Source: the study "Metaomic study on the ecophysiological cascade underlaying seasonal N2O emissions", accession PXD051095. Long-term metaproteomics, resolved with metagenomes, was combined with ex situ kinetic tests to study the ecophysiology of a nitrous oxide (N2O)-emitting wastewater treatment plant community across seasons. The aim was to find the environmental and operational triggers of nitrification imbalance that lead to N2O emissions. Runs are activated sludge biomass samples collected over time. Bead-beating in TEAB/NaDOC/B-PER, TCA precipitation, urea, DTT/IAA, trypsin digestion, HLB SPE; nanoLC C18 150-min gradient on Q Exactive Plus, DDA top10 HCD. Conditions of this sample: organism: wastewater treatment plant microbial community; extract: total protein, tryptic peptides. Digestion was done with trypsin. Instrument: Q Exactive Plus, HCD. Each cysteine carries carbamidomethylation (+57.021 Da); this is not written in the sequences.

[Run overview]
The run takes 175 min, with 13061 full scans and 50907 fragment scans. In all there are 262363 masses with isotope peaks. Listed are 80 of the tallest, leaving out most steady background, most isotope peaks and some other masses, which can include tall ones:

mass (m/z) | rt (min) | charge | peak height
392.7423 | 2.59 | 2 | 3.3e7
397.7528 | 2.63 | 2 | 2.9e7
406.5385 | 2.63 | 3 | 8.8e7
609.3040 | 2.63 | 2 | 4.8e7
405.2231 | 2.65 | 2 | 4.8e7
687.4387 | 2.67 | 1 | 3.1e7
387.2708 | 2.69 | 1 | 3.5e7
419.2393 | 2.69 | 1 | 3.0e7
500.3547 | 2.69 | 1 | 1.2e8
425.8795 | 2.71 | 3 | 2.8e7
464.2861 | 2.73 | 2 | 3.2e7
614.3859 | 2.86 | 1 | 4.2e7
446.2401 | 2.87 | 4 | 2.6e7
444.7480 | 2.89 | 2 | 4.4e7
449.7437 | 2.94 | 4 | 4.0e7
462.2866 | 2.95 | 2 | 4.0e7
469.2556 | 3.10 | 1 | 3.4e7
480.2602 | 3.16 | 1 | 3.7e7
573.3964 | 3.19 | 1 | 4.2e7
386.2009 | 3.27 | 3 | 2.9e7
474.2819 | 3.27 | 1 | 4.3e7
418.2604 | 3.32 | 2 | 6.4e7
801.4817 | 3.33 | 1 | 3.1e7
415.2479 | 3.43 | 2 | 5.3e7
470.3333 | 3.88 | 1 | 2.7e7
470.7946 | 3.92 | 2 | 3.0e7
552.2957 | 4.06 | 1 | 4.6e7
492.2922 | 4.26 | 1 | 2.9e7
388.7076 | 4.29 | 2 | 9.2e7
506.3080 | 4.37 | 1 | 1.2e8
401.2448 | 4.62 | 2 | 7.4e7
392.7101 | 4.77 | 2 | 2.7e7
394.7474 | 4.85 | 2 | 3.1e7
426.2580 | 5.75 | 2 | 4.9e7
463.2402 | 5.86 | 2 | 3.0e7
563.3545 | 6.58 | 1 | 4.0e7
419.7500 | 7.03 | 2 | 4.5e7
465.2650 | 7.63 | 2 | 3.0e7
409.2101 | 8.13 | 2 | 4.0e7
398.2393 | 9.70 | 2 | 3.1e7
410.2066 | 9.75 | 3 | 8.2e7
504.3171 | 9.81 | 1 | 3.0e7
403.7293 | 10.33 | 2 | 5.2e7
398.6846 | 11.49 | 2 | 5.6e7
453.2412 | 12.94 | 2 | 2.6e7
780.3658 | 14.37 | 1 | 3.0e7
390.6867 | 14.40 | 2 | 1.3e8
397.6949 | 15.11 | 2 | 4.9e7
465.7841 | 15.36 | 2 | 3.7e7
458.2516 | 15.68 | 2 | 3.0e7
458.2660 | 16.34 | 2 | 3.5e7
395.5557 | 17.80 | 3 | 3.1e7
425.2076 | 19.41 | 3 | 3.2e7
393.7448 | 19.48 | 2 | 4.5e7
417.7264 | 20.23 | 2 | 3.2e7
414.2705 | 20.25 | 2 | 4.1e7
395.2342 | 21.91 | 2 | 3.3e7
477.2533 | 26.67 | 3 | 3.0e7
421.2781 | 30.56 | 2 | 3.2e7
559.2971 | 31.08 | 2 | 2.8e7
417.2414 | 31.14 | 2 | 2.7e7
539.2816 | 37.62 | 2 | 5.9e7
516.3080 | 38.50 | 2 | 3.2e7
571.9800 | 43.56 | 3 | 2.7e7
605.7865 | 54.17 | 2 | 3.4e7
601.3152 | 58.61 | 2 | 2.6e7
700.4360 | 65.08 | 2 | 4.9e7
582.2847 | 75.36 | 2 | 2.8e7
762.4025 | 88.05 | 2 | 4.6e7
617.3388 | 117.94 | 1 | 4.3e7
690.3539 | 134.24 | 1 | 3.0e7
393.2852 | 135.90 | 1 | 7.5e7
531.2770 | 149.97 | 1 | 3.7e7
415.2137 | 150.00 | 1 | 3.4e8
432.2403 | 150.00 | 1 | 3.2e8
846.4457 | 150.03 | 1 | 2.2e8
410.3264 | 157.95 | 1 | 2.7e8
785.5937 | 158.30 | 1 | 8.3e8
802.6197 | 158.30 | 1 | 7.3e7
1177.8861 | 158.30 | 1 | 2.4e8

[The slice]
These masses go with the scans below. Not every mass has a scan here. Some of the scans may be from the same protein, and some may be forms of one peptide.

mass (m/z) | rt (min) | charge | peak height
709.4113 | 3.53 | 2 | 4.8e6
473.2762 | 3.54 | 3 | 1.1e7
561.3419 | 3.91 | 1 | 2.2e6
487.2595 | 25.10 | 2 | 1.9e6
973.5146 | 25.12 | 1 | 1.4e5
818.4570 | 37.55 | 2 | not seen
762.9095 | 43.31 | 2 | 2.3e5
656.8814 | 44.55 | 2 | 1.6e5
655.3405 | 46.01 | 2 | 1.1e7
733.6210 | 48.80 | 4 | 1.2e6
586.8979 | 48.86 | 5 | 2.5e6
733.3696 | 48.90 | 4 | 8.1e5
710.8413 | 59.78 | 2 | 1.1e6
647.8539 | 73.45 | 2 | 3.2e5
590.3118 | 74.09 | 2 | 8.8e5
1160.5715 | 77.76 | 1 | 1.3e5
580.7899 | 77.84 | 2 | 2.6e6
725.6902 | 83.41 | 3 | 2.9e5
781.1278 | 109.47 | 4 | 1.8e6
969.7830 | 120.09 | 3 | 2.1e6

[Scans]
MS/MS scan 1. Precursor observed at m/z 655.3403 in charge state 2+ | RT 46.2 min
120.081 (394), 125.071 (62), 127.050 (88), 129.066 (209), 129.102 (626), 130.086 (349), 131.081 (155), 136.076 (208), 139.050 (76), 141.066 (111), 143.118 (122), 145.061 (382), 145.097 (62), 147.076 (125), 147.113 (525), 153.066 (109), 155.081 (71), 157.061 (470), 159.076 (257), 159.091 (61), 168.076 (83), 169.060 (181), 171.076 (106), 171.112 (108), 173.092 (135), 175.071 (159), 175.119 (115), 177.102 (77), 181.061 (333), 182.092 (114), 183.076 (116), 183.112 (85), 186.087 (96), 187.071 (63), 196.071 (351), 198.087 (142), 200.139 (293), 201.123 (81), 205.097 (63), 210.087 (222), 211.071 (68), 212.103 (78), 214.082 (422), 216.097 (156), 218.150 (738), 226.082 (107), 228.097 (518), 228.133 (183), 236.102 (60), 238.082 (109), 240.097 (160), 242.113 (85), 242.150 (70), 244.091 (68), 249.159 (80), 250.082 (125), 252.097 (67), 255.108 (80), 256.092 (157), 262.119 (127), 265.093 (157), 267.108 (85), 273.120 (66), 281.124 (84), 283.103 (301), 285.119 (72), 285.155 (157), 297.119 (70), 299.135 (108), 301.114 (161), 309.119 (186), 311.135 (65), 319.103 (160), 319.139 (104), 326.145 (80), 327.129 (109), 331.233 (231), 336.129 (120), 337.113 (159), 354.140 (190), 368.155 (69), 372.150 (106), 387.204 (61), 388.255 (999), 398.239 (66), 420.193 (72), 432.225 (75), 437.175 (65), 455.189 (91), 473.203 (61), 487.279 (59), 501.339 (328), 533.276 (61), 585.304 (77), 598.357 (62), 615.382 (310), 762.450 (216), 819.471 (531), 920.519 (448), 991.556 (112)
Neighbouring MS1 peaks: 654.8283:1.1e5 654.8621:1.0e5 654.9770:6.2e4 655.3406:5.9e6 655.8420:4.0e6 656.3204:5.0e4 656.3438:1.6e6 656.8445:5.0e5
Annotation:
mz,ion
147.11,y1 +K
218.15,y2 +A
331.23,y3 +L
388.26,y4 +G
501.34,y5 +I
615.38,y6 +N
762.45,y7 +F
819.47,y8 +G
920.52,y9 +T
991.56,y10 +A
145.06,b2 +GS
129.10,y1-H2O
130.09,y1-NH3
200.14,y2-H2O
201.12,y2-NH3
598.36,y6-NH3
487.28,y10-H2O 2+
127.05,b2-H2O
214.08,b3-H2O
301.11,b4-H2O
372.15,b5-H2O
473.20,b6-H2O
242.15,internal-GLA
285.16,internal-NIG
319.14,internal-GFN
398.24,internal-NIGL
432.23,internal-GFNI
120.08,Imm-F
Proposed sequence: GSSSATGFNIGLAK (prob. 99%)

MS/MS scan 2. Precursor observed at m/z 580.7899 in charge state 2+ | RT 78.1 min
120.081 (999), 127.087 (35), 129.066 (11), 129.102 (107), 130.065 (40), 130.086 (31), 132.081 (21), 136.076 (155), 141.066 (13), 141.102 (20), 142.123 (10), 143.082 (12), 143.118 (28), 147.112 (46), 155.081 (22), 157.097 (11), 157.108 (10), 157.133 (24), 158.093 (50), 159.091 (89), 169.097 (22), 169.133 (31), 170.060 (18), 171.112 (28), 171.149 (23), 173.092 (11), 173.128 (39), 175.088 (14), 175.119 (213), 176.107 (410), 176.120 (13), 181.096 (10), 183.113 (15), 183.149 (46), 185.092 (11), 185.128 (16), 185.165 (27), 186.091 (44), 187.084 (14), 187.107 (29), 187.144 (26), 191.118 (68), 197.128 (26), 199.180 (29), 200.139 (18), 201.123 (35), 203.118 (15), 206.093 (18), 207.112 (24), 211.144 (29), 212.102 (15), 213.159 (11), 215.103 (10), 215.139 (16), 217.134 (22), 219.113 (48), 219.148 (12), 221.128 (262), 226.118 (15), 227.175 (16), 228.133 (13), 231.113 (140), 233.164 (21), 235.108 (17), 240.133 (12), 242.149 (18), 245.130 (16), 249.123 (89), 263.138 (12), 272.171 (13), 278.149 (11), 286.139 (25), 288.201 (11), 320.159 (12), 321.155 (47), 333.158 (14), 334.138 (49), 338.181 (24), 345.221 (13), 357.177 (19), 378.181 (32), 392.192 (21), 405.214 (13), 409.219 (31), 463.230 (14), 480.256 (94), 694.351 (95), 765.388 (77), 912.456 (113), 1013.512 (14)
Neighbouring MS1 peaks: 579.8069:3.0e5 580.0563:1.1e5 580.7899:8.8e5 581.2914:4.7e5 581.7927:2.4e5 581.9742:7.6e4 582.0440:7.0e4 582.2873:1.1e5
Annotation:
mz,ion
175.12,y1 +R
338.18,y2 +Y
409.22,y3 +A
480.26,y4 +A
694.35,y6 +DV
765.39,y7 +A
912.46,y8 +F
1013.51,y9 +T
249.12,b2 +FT
157.11,y1-H2O
158.09,y1-NH3
321.16,y2-NH3
392.19,y3-NH3
463.23,y4-NH3
231.11,b2-H2O
378.18,b3-H2O
221.13,a2
143.08,internal-AA
143.12,internal-VA-CO
171.11,internal-VA
187.11,internal-DV-CO
191.12,internal-FA-CO
207.11,internal-AY-CO
215.10,internal-DV
219.11,internal-FA
235.11,internal-AY
242.15,internal-VAA
286.14,internal-ADV
320.16,internal-TFA
334.14,internal-FAD
357.18,internal-ADVA
405.21,internal-VAAY
120.08,Imm-F
136.08,Imm-Y
176.12,y1 iso1
Proposed sequence: FTFADVAAYR (prob. 99%)

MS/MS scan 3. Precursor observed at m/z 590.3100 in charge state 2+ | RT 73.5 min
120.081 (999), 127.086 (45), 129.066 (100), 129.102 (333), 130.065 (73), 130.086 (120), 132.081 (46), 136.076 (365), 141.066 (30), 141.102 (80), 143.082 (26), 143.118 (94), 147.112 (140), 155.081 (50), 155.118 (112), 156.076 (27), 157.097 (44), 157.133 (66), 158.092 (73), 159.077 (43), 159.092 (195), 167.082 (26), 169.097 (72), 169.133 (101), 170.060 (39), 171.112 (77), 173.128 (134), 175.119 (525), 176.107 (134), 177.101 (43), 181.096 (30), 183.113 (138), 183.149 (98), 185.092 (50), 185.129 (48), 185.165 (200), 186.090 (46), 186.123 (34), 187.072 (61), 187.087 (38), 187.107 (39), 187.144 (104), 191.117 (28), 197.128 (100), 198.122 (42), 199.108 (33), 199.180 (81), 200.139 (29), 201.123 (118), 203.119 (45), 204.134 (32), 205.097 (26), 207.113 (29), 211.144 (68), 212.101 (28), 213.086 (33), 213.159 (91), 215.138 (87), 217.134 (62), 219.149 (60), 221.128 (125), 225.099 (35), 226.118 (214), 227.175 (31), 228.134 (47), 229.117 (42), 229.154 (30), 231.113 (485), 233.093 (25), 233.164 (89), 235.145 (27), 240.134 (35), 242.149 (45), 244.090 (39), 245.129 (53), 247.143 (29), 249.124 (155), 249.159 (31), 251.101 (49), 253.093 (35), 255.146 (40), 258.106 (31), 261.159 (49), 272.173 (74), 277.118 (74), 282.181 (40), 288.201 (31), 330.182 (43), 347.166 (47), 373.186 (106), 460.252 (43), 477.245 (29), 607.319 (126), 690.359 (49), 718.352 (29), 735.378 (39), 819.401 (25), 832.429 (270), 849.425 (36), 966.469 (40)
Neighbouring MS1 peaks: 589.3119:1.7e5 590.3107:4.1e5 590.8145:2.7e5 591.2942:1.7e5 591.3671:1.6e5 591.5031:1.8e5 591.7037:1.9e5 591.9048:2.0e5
Annotation:
mz,ion
175.12,y1 +R
347.17,y3 +GD
460.25,y4 +I
607.32,y5 +F
735.38,y6 +Q
832.43,y7 +P
249.12,b2 +FT
158.09,y1-NH3
718.35,y6-NH3
231.11,b2-H2O
330.18,b3-H2O
221.13,a2
373.19,internal-PQF
120.08,Imm-F
Proposed sequence: FTVPQFIGDR (prob. 99%)

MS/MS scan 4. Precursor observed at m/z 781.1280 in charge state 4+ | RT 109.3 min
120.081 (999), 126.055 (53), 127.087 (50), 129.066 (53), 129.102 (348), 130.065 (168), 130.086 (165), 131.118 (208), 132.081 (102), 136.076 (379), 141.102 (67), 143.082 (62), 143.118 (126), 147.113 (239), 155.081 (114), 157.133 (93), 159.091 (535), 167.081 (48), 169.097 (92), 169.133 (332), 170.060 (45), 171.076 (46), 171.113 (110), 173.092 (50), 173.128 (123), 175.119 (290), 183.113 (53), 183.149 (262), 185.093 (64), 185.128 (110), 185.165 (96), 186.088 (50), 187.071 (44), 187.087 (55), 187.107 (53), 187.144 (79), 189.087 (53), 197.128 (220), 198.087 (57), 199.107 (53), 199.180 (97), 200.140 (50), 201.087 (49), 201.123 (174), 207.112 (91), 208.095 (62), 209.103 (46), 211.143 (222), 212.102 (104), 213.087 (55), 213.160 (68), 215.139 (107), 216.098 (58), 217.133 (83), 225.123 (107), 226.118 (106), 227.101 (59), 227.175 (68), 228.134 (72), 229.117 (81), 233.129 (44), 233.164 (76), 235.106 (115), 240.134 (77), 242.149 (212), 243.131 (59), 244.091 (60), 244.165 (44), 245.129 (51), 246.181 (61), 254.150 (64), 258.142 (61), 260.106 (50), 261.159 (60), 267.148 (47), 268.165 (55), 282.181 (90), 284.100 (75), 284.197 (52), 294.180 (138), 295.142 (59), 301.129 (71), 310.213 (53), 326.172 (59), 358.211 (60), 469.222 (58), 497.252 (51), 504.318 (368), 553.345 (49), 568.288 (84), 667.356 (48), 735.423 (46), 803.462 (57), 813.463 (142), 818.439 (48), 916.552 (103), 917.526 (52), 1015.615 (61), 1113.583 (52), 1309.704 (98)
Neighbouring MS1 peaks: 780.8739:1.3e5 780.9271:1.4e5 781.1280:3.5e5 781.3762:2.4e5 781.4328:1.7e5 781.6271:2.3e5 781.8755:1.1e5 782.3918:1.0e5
Annotation:
mz,ion
147.11,y1 +K
246.18,y2 +V
173.13,y3 2+ +V
553.35,y5 +HA
813.46,y7 +PY
1113.58,y9 +WN
1309.70,y11 +PV
242.15,b2 +LQ
129.10,y1-H2O
130.09,y1-NH3
225.12,b2-NH3
310.21,internal-LPV
358.21,internal-FLP
469.22,internal-PYHA
497.25,internal-PVWN
568.29,internal-PYHAV
667.36,internal-PYHAVV
120.08,Imm-F
136.08,Imm-Y
159.09,Imm-W
Proposed sequence: LQCDQHEFMQSFFLPVWNPYHAVVK via the M+1 peak (prob. 90%)

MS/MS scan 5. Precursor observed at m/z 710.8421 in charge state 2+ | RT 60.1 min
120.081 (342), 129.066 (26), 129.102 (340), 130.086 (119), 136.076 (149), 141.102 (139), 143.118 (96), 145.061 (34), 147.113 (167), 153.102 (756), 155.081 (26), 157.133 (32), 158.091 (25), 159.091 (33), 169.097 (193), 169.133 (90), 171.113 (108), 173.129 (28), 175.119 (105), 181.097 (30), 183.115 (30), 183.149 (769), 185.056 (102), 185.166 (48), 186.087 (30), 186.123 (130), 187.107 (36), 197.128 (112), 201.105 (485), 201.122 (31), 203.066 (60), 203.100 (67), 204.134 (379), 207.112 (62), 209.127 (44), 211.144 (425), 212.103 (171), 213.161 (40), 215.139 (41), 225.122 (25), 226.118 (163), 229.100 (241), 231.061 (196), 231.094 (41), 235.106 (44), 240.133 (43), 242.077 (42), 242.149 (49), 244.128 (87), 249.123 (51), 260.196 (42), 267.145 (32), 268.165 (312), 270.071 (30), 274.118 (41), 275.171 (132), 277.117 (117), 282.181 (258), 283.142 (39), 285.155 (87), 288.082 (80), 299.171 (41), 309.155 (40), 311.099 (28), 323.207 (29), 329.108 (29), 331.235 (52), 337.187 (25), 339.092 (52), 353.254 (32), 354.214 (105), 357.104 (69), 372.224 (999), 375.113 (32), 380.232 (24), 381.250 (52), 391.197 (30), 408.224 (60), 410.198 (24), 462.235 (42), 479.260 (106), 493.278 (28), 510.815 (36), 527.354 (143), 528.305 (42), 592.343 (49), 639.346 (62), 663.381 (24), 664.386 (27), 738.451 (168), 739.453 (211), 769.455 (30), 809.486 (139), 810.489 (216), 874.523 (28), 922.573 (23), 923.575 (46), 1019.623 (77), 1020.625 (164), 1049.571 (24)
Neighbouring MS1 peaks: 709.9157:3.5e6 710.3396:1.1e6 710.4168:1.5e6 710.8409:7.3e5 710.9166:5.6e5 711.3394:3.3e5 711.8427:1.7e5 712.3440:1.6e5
Annotation:
mz,ion
147.11,y1 +K
204.13,y2 +G
275.17,y3 +A
372.22,y4 +P
769.46,y8
231.06,b2 +DD
288.08,b3 +G
375.11,b4 +S
129.10,y1-H2O
130.09,y1-NH3
186.12,y2-H2O
187.11,y2-NH3
354.21,y4-H2O
639.35,y7-NH3
270.07,b3-H2O
357.10,b4-H2O
203.07,a2
226.12,internal-PAG
268.17,internal-VPA
285.16,internal-QGV
299.17,internal-IQG
120.08,Imm-F
Proposed sequence: DDGSFEIQGVPAGK via the M+1 peak (prob. 99%)

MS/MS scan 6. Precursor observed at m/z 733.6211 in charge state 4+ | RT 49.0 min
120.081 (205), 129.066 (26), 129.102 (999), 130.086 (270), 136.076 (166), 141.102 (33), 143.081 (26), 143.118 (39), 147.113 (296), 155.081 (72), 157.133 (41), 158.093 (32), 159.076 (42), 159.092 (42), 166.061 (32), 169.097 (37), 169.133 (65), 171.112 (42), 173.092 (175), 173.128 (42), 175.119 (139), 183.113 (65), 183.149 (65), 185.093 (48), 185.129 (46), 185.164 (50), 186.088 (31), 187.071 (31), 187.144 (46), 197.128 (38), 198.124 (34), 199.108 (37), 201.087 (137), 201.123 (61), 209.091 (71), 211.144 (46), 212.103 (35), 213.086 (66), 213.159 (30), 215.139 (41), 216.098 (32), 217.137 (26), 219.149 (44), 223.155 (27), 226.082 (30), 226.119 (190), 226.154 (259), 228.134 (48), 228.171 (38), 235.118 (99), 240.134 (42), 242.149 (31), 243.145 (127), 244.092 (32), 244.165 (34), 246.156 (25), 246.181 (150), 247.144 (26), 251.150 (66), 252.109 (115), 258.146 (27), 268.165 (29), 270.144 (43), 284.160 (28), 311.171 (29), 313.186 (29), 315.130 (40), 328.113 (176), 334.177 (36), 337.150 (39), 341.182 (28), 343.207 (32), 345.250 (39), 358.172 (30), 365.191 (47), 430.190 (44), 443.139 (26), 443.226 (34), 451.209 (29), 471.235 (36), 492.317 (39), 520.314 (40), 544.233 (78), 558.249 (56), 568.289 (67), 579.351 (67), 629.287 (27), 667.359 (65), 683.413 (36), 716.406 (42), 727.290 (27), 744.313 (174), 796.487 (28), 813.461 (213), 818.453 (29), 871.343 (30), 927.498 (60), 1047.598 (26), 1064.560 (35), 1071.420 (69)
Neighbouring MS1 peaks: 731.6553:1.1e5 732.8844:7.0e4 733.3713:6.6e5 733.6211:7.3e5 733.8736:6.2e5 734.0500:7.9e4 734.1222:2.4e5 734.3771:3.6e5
Annotation:
mz,ion
147.11,y1 +K
246.18,y2 +V
345.25,y3 +V
173.13,y3 2+
492.32,y4 +F
579.35,y5 +S
716.41,y6 +H
813.46,y7 +P
927.50,y8 +N
1064.56,y9 +H
201.09,b2 +AE
315.13,b3 +N
443.23,b4 +K
558.25,b5 +D
629.29,b6 +A
744.31,b7 +D
1071.42,b10 +PDD
129.10,y1-H2O
130.09,y1-NH3
228.17,y2-H2O
727.29,b7-NH3
173.09,a2
313.19,internal-PKS
328.11,internal-DPD
334.18,internal-SFV
341.18,internal-DPK
358.17,internal-NKD
365.19,internal-LHN
430.19,internal-KDAD
443.14,internal-DPDD
471.24,internal-HSFV
568.29,internal-PHSFV
667.36,internal-PHSFVV
120.08,Imm-F
Proposed sequence: AENKDADPDDPKSTLGVLHNPHSFVVK via the M+1 peak (prob. 99%)

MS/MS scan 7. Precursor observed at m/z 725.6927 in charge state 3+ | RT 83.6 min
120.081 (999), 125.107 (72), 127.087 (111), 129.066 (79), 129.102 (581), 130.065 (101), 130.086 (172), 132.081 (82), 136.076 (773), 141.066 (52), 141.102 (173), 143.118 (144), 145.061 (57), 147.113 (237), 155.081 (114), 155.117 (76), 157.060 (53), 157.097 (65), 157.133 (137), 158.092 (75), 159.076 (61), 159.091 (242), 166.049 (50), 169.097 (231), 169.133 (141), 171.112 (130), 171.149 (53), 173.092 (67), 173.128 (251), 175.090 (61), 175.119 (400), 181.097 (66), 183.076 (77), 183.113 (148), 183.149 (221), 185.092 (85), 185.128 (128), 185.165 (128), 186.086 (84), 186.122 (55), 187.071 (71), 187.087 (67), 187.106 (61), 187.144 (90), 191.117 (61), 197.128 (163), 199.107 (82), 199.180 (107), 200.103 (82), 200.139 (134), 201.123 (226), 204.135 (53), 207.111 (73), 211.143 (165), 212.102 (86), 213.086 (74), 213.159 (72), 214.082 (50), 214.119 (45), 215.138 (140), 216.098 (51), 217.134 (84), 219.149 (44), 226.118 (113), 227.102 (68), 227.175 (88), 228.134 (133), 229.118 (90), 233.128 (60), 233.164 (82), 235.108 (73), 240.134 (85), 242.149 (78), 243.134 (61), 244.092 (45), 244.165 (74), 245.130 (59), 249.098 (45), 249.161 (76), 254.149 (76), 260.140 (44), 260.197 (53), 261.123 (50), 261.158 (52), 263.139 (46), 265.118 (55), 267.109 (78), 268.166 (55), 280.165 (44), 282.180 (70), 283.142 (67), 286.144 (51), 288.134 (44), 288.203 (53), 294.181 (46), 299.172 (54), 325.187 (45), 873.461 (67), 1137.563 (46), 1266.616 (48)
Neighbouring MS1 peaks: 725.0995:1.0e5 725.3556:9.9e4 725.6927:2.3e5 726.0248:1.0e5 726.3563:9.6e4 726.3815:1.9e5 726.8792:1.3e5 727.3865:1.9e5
Annotation:
mz,ion
175.12,y1 +R
873.46,y6
1137.56,y8 +TY
1266.62,y9 +E
201.12,b2 +LS
158.09,y1-NH3
183.11,b2-H2O
240.13,b3-H2O
173.13,a2
120.08,Imm-F
136.08,Imm-Y
Proposed sequence: LSGSSLPEHETYFFYLQR via the M+1 peak (prob. 60%)

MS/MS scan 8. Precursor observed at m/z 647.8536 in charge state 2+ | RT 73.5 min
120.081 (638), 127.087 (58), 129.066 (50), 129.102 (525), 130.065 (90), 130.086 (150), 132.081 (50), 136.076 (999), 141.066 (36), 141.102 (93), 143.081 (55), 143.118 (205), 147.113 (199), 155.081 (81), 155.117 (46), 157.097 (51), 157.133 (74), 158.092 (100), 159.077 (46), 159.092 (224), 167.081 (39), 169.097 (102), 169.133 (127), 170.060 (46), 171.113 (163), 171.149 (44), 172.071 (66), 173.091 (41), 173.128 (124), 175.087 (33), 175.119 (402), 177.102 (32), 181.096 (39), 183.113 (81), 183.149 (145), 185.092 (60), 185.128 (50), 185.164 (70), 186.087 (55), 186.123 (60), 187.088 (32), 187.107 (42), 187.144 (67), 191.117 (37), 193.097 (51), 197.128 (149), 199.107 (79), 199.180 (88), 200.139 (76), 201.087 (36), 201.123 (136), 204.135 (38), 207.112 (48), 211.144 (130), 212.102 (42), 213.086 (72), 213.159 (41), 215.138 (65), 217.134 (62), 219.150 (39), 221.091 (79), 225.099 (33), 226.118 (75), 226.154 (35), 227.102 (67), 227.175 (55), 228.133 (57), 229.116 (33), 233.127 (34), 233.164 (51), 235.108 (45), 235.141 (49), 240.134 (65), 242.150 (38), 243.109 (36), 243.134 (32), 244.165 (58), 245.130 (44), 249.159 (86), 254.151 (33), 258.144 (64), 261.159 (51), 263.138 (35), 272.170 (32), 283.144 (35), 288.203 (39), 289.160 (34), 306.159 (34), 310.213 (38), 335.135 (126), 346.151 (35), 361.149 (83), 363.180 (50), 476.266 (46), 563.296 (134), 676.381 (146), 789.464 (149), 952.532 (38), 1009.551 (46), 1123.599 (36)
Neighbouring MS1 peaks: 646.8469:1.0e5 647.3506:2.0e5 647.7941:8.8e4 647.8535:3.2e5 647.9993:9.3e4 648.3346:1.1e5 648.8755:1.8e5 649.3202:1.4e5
Annotation:
mz,ion
175.12,y1 +R
306.16,y2 +M
363.18,y3 +G
476.27,y4 +L
563.30,y5 +S
676.38,y6 +L
789.46,y7 +L
952.53,y8 +Y
1009.55,y9 +G
1123.60,y10 +N
171.11,b2 +VA
158.09,y1-NH3
346.15,y3-NH3
143.12,a2
240.13,internal-SLG-H2O
243.11,internal-ANG
258.14,internal-SLG
335.14,internal-NGY
136.08,Imm-Y
Proposed sequence: VANGYLLSLGMR via the M+1 peak (prob. 98%)

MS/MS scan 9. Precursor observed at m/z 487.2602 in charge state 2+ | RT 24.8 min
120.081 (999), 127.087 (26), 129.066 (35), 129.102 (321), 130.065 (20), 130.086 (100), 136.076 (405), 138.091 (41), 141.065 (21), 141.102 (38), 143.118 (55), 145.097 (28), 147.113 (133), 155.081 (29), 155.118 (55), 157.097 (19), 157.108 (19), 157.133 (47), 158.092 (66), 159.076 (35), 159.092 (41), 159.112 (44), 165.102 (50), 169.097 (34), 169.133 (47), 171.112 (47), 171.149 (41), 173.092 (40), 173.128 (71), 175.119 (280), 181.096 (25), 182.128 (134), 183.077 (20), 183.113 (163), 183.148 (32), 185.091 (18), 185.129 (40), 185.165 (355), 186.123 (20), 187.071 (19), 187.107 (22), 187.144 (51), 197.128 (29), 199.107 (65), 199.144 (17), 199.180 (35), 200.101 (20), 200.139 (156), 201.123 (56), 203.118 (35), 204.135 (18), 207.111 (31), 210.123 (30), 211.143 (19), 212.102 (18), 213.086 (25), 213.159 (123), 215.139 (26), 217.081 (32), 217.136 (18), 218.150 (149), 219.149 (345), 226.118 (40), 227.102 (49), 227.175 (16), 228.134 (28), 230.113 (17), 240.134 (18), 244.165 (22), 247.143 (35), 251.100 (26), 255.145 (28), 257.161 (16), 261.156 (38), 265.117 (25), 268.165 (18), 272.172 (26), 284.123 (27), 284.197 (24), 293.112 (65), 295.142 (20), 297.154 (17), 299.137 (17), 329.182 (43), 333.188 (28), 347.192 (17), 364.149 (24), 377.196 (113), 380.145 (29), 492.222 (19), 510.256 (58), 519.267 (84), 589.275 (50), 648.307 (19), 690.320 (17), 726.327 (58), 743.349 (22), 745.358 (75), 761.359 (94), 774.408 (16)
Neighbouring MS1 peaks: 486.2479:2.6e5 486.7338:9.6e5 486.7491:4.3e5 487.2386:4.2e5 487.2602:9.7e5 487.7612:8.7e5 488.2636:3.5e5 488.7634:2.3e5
Annotation:
mz,ion
175.12,y1 +R
377.20,y3 +AM
492.22,y4 +D
589.28,y5 +P
295.14,y5 2+
690.32,y6 +T
761.36,y7 +A
213.16,b2 +VI
284.20,b3 +A
157.11,y1-H2O
158.09,y1-NH3
743.35,y7-H2O
185.17,a2
Proposed sequence: VIATPDAMR (prob. 99%)

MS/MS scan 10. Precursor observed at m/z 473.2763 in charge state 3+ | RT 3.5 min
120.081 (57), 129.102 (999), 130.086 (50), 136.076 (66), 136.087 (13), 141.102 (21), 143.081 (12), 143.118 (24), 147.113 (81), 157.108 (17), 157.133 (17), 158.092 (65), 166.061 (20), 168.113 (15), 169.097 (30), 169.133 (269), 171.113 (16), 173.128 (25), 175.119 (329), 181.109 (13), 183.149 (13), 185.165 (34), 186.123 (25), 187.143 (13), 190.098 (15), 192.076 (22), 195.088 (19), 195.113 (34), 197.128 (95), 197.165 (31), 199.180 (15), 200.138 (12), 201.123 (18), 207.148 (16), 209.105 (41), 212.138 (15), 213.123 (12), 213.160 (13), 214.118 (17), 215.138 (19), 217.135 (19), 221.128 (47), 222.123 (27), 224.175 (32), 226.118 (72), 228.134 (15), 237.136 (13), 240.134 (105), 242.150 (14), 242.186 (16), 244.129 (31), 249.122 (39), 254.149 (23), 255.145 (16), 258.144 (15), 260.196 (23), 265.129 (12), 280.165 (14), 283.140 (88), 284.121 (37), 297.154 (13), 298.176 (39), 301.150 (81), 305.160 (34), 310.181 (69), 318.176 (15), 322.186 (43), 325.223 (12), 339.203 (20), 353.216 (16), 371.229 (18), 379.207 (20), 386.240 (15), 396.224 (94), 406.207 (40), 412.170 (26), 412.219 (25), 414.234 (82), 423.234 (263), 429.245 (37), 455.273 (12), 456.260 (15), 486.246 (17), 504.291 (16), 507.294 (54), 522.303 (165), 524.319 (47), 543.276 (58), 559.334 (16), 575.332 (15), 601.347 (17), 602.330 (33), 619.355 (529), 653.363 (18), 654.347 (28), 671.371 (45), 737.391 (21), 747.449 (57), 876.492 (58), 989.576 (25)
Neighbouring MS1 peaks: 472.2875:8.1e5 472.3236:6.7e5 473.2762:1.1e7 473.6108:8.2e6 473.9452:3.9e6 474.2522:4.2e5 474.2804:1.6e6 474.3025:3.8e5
Annotation:
mz,ion
175.12,y1 +R
322.19,y2 +F
423.23,y3 +T
522.30,y4 +V
619.36,y5 +P
310.18,y5 2+
747.45,y6 +K
876.49,y7 +E
989.58,y8 +L
559.33,y9 2+ +K
186.12,b2 +KG
301.15,b3 +D
429.25,b4 +K
671.37,b6 +LE
157.11,y1-H2O
158.09,y1-NH3
305.16,y2-NH3
406.21,y3-NH3
504.29,y4-H2O
601.35,y5-H2O
602.33,y5-NH3
168.11,b2-H2O
169.10,b2-NH3
283.14,b3-H2O
284.12,b3-NH3
412.22,b4-NH3
524.32,b5-H2O
653.36,b6-H2O
654.35,b6-NH3
169.13,internal-PV-CO
173.13,internal-VT-CO
197.13,internal-PV
201.12,internal-VT
221.13,internal-TF-CO
240.13,internal-EK-H2O
242.19,internal-KL
244.13,internal-DK
249.12,internal-TF
258.14,internal-EK
280.17,internal-PVT-H2O
298.18,internal-PVT
325.22,internal-KPV
353.22,internal-KLE-H2O
371.23,internal-KLE
414.23,internal-GDKL
120.08,Imm-F
Proposed sequence: KGDKLEKPVTFR (prob. 99%)

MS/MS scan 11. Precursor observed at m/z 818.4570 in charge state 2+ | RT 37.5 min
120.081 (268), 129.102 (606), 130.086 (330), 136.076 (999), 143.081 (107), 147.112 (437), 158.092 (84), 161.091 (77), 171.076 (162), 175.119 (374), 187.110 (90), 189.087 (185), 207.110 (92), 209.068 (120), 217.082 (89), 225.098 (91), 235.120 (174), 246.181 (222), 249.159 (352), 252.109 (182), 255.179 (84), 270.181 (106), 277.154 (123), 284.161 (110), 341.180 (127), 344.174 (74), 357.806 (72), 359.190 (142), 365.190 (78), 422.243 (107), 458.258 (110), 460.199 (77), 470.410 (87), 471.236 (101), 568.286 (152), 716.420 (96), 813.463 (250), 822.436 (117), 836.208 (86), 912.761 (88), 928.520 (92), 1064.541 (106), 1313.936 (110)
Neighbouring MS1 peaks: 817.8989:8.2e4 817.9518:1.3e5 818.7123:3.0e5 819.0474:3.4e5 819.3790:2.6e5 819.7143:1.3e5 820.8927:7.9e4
Annotation:
mz,ion
147.11,y1 +K
246.18,y2 +V
716.42,y6
813.46,y7 +P
189.09,b2 +ST
359.19,b4 +LG
458.26,b5 +V
822.44,b8 +LHN
129.10,y1-H2O
130.09,y1-NH3
171.08,b2-H2O
284.16,b3-H2O
341.18,b4-H2O
161.09,a2
270.18,internal-LGV
365.19,internal-LHN
471.24,internal-HSFV
568.29,internal-PHSFV
120.08,Imm-F
Proposed sequence: STLGVLHNPHSFVVK via the M+1 peak (prob. 99%)

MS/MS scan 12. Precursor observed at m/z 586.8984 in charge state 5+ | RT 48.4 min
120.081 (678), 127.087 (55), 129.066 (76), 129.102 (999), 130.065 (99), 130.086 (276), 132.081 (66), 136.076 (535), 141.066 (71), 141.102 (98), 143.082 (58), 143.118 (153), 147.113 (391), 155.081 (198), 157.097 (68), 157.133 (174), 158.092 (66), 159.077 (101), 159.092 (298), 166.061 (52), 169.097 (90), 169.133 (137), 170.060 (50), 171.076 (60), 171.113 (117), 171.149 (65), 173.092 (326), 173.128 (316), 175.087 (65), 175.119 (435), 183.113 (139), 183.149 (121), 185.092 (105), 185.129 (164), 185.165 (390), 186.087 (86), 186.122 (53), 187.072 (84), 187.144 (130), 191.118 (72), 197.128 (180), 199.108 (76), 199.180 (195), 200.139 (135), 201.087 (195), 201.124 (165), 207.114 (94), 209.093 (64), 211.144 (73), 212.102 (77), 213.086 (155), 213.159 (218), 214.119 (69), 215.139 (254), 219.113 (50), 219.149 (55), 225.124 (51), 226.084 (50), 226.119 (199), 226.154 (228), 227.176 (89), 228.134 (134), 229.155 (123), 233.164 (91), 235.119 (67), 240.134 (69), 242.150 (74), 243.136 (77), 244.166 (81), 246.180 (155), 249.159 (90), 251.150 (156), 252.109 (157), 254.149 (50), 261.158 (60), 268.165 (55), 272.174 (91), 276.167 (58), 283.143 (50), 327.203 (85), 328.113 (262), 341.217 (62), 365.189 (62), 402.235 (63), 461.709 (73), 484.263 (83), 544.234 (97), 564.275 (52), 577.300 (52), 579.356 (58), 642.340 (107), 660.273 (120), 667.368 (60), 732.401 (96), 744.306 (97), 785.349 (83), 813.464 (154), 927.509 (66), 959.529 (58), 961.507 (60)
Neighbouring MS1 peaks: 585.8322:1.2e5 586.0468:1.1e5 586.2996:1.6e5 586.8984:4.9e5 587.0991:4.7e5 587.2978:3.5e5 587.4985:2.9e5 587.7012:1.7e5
Annotation:
mz,ion
147.11,y1 +K
246.18,y2 +V
173.13,y3 2+ +V
579.36,y5 +SF
813.46,y7 +PH
927.51,y8 +N
667.37,y12 2+
201.09,b2 +AE
744.31,b7
129.10,y1-H2O
130.09,y1-NH3
229.16,y2-NH3
173.09,a2
328.11,internal-DPD
120.08,Imm-F
Proposed sequence: AENKDADPDDPKSTLGVLHNPHSFVVK (prob. 90%)

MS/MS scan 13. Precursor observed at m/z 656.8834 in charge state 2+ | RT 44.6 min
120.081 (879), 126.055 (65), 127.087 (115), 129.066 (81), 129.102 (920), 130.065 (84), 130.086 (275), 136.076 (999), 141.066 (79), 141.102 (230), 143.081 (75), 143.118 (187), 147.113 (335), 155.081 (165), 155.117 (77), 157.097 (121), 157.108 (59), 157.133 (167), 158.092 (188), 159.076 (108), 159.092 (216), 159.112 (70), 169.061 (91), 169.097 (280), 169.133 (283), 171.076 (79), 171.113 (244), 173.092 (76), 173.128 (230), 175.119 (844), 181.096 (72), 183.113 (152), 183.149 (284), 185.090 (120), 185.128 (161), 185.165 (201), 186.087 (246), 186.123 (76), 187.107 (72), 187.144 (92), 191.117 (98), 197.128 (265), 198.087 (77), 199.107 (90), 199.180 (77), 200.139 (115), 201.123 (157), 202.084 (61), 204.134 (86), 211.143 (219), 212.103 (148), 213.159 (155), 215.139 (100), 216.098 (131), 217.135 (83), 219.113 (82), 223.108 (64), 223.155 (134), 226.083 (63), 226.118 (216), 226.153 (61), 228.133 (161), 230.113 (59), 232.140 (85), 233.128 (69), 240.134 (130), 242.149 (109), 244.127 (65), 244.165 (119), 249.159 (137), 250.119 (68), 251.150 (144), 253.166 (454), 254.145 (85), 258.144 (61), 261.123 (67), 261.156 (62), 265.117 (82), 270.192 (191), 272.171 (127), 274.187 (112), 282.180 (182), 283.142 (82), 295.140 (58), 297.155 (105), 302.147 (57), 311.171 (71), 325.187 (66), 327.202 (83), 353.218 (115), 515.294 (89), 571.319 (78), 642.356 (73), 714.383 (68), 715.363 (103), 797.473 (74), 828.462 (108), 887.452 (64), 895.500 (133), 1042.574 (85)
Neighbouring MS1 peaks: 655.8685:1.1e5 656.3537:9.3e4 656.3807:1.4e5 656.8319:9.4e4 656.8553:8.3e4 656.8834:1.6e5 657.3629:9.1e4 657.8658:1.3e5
Annotation:
mz,ion
175.12,y1 +R
515.29,y5
895.50,y9
1042.57,y10 +F
270.19,b2 +IR
797.47,b7
157.11,y1-H2O
158.09,y1-NH3
302.15,y3-NH3
253.17,b2-NH3
120.08,Imm-F
Proposed sequence: IRFPSPVPVGSR via the M+1 peak (prob. 65%)

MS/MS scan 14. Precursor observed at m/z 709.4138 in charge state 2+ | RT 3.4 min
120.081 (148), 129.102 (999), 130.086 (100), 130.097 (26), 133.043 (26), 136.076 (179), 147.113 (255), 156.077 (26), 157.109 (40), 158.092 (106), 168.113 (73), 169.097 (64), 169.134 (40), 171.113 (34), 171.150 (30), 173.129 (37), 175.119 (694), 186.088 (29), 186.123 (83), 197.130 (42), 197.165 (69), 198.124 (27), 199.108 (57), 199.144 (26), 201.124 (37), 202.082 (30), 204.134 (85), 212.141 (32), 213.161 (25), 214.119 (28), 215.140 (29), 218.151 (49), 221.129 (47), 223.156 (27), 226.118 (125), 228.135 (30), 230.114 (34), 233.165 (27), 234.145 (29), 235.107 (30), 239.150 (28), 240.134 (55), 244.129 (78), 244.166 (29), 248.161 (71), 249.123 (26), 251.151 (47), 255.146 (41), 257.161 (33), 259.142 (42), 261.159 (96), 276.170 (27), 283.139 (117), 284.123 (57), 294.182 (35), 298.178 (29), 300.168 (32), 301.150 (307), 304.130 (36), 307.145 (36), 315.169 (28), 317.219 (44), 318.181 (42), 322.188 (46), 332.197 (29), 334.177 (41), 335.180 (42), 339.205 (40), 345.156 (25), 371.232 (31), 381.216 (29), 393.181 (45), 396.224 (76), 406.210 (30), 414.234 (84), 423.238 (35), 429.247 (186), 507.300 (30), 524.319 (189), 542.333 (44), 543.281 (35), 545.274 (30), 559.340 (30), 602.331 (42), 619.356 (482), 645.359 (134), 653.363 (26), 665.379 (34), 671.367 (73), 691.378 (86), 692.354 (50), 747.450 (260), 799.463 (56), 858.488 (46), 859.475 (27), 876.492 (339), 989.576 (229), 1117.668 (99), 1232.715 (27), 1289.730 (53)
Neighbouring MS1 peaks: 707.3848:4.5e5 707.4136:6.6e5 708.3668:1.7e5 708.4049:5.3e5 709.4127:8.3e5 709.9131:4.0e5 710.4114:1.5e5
The same neutral mass as scan 10, in a different charge state and at about the same time. The peaks in common include that scan's y1, y2, y3, y5, y6, y7, y8 and y9 2+.
Annotation:
mz,ion
175.12,y1 +R
322.19,y2 +F
423.24,y3 +T
619.36,y5 +PV
747.45,y6 +K
876.49,y7 +E
989.58,y8 +L
1117.67,y9 +K
559.34,y9 2+
1232.72,y10 +D
1289.73,y11 +G
645.36,y11 2+
186.12,b2 +KG
301.15,b3 +D
429.25,b4 +K
542.33,b5 +L
671.37,b6 +E
799.46,b7 +K
157.11,y1-H2O
158.09,y1-NH3
406.21,y3-NH3
602.33,y5-NH3
858.49,y7-H2O
859.48,y7-NH3
168.11,b2-H2O
169.10,b2-NH3
283.14,b3-H2O
284.12,b3-NH3
524.32,b5-H2O
653.36,b6-H2O
169.13,internal-PV-CO
173.13,internal-VT-CO
197.13,internal-PV
201.12,internal-VT
221.13,internal-TF-CO
244.13,internal-DK
249.12,internal-TF
298.18,internal-PVT
371.23,internal-KLE
414.23,internal-GDKL
120.08,Imm-F
Proposed sequence: KGDKLEKPVTFR (prob. 99%)

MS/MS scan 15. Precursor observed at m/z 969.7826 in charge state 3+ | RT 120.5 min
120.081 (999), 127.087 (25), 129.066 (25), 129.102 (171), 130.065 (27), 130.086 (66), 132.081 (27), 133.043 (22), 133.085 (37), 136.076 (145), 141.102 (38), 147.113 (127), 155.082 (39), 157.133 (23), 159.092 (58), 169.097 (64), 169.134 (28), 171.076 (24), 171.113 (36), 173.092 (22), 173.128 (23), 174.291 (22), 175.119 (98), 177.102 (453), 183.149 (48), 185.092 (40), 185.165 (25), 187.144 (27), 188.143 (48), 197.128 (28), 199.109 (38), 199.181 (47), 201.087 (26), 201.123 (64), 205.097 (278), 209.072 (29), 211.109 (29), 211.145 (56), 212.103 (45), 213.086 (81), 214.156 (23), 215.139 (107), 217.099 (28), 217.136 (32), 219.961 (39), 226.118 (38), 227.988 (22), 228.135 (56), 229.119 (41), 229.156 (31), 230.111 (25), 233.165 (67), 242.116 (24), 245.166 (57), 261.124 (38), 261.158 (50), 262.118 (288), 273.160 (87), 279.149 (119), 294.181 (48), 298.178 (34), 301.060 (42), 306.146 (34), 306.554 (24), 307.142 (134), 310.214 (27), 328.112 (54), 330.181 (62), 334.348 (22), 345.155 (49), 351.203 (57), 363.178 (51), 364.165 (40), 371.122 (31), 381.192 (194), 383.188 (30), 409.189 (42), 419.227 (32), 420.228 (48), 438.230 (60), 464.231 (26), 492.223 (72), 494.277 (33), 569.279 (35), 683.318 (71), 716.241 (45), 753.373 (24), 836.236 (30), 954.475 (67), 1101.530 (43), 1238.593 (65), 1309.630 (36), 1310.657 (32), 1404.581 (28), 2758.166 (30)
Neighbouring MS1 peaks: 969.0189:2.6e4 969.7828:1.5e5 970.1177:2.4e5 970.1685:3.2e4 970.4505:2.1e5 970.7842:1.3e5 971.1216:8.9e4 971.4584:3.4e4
Annotation:
mz,ion
147.11,y1 +K
294.18,y2 +F
351.20,y3 +G
438.23,y4 +S
569.28,y5 +M
683.32,y6 +N
954.48,y9 +SAI
1101.53,y10 +F
1238.59,y11 +H
1309.63,y12 +A
205.10,b2 +GF
262.12,b3 +G
409.19,b4 +F
129.10,y1-H2O
130.09,y1-NH3
420.23,y4-H2O
211.11,y4-NH3 2+
177.10,a2
381.19,a4
171.11,internal-TP-CO
185.09,internal-PD-CO
187.14,internal-IT-CO
197.13,internal-IT-H2O
199.11,internal-TP
201.12,internal-DL-CO
213.09,internal-PD
215.14,internal-IT
228.14,internal-IN
229.12,internal-DL
233.17,internal-FI-CO
261.16,internal-FI
306.15,internal-FSA
328.11,internal-PDD
419.23,internal-GFIT
120.08,Imm-F
Proposed sequence: GFGFITPDDGSEDLFAHFSAINMSGFK (prob. 98%)

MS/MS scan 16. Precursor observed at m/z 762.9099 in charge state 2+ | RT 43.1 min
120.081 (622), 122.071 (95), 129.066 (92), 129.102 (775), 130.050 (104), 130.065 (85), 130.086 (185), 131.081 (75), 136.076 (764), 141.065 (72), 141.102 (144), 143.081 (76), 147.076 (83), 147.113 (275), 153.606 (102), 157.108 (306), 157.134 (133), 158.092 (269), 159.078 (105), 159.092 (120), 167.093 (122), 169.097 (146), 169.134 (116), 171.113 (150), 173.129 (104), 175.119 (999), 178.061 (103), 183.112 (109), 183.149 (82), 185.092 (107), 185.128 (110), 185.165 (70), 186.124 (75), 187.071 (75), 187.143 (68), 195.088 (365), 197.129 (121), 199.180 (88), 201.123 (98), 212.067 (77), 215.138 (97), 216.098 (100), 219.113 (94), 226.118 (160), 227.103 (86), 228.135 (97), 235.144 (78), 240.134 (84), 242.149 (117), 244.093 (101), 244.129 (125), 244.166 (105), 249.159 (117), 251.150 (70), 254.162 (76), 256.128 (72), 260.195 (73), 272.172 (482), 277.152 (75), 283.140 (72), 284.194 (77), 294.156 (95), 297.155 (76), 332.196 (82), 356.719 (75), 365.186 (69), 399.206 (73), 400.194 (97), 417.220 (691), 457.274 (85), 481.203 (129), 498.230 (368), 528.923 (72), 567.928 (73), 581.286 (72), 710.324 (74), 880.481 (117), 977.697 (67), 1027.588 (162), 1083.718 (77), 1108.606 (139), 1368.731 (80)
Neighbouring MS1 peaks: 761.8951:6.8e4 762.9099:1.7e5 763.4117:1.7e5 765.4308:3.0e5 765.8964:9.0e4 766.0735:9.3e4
Annotation:
mz,ion
175.12,y1 +R
417.22,y3 +QN
1027.59,y9
1368.73,y12 +PED
254.16,b2 +RP
498.23,b4 +ED
880.48,b8
1108.61,b10 +ID
157.11,y1-H2O
158.09,y1-NH3
399.21,y3-H2O
400.19,y3-NH3
365.19,b3-H2O
481.20,b4-NH3
Proposed sequence: RPEDGIVLIDQNR (prob. 99%)

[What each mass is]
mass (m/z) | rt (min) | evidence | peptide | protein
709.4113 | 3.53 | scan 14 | KGDKLEKPVTFR | Rhamnogalacturonan lyase domain-containing protein (D8PIA9)
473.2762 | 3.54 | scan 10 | KGDKLEKPVTFR | Rhamnogalacturonan lyase domain-containing protein (D8PIA9)
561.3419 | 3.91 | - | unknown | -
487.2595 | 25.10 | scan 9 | VIATPDAMR | rplA
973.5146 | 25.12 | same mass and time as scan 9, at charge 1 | VIATPDAMR | rplA
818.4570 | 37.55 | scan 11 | STLGVLHNPHSFVVK via the M+1 peak | Rhamnogalacturonan lyase domain-containing protein (D8PIA9)
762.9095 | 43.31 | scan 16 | RPEDGIVLIDQNR | nxrB1
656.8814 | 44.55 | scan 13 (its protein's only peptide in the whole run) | IRFPSPVPVGSR via the M+1 peak (uncertain) | Putative acyl dehydratase with a MaoC-like domain (R4Z6L6), if the peptide is right (rests on one peptide)
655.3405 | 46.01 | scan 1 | GSSSATGFNIGLAK | Rhamnogalacturonan lyase domain-containing protein (D8PIA9)
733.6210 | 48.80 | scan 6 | AENKDADPDDPKSTLGVLHNPHSFVVK via the M+1 peak | Rhamnogalacturonan lyase domain-containing protein (D8PIA9)
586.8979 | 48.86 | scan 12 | AENKDADPDDPKSTLGVLHNPHSFVVK | Rhamnogalacturonan lyase domain-containing protein (D8PIA9)
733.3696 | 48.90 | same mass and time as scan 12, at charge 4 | AENKDADPDDPKSTLGVLHNPHSFVVK | Rhamnogalacturonan lyase domain-containing protein (D8PIA9)
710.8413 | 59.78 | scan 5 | DDGSFEIQGVPAGK via the M+1 peak | Rhamnogalacturonan lyase domain-containing protein (D8PIA9)
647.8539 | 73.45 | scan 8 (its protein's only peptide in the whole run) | VANGYLLSLGMR via the M+1 peak | Metal transporter (A0ABX1TUJ9) (rests on one peptide)
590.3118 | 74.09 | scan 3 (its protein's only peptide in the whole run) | FTVPQFIGDR | Cation acetate symporter (A0A6A7RWS9) (rests on one peptide)
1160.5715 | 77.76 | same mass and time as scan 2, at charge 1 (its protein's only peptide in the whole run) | FTFADVAAYR | Cation acetate symporter (A0ABX1TY10) (rests on one peptide)
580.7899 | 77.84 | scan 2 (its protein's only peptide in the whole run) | FTFADVAAYR | Cation acetate symporter (A0ABX1TY10) (rests on one peptide)
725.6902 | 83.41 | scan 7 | LSGSSLPEHETYFFYLQR via the M+1 peak (uncertain) | nxrB1, if the peptide is right
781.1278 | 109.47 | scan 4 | LQCDQHEFMQSFFLPVWNPYHAVVK via the M+1 peak | Rhamnogalacturonan lyase domain-containing protein (D8PIA9)
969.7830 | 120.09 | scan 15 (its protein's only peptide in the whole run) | GFGFITPDDGSEDLFAHFSAINMSGFK | Cold shock-like protein CspA (A0A0S3AGH0) (rests on one peptide)

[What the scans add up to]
- Scans 1, 4, 5, 6, 10, 11, 12 and 14: 6 peptides of Rhamnogalacturonan lyase domain-containing protein (NIDE3308, D8PIA9, Nitrospira defluvii). These scans cover residues 129-181 and 192-230 of its 265 residues.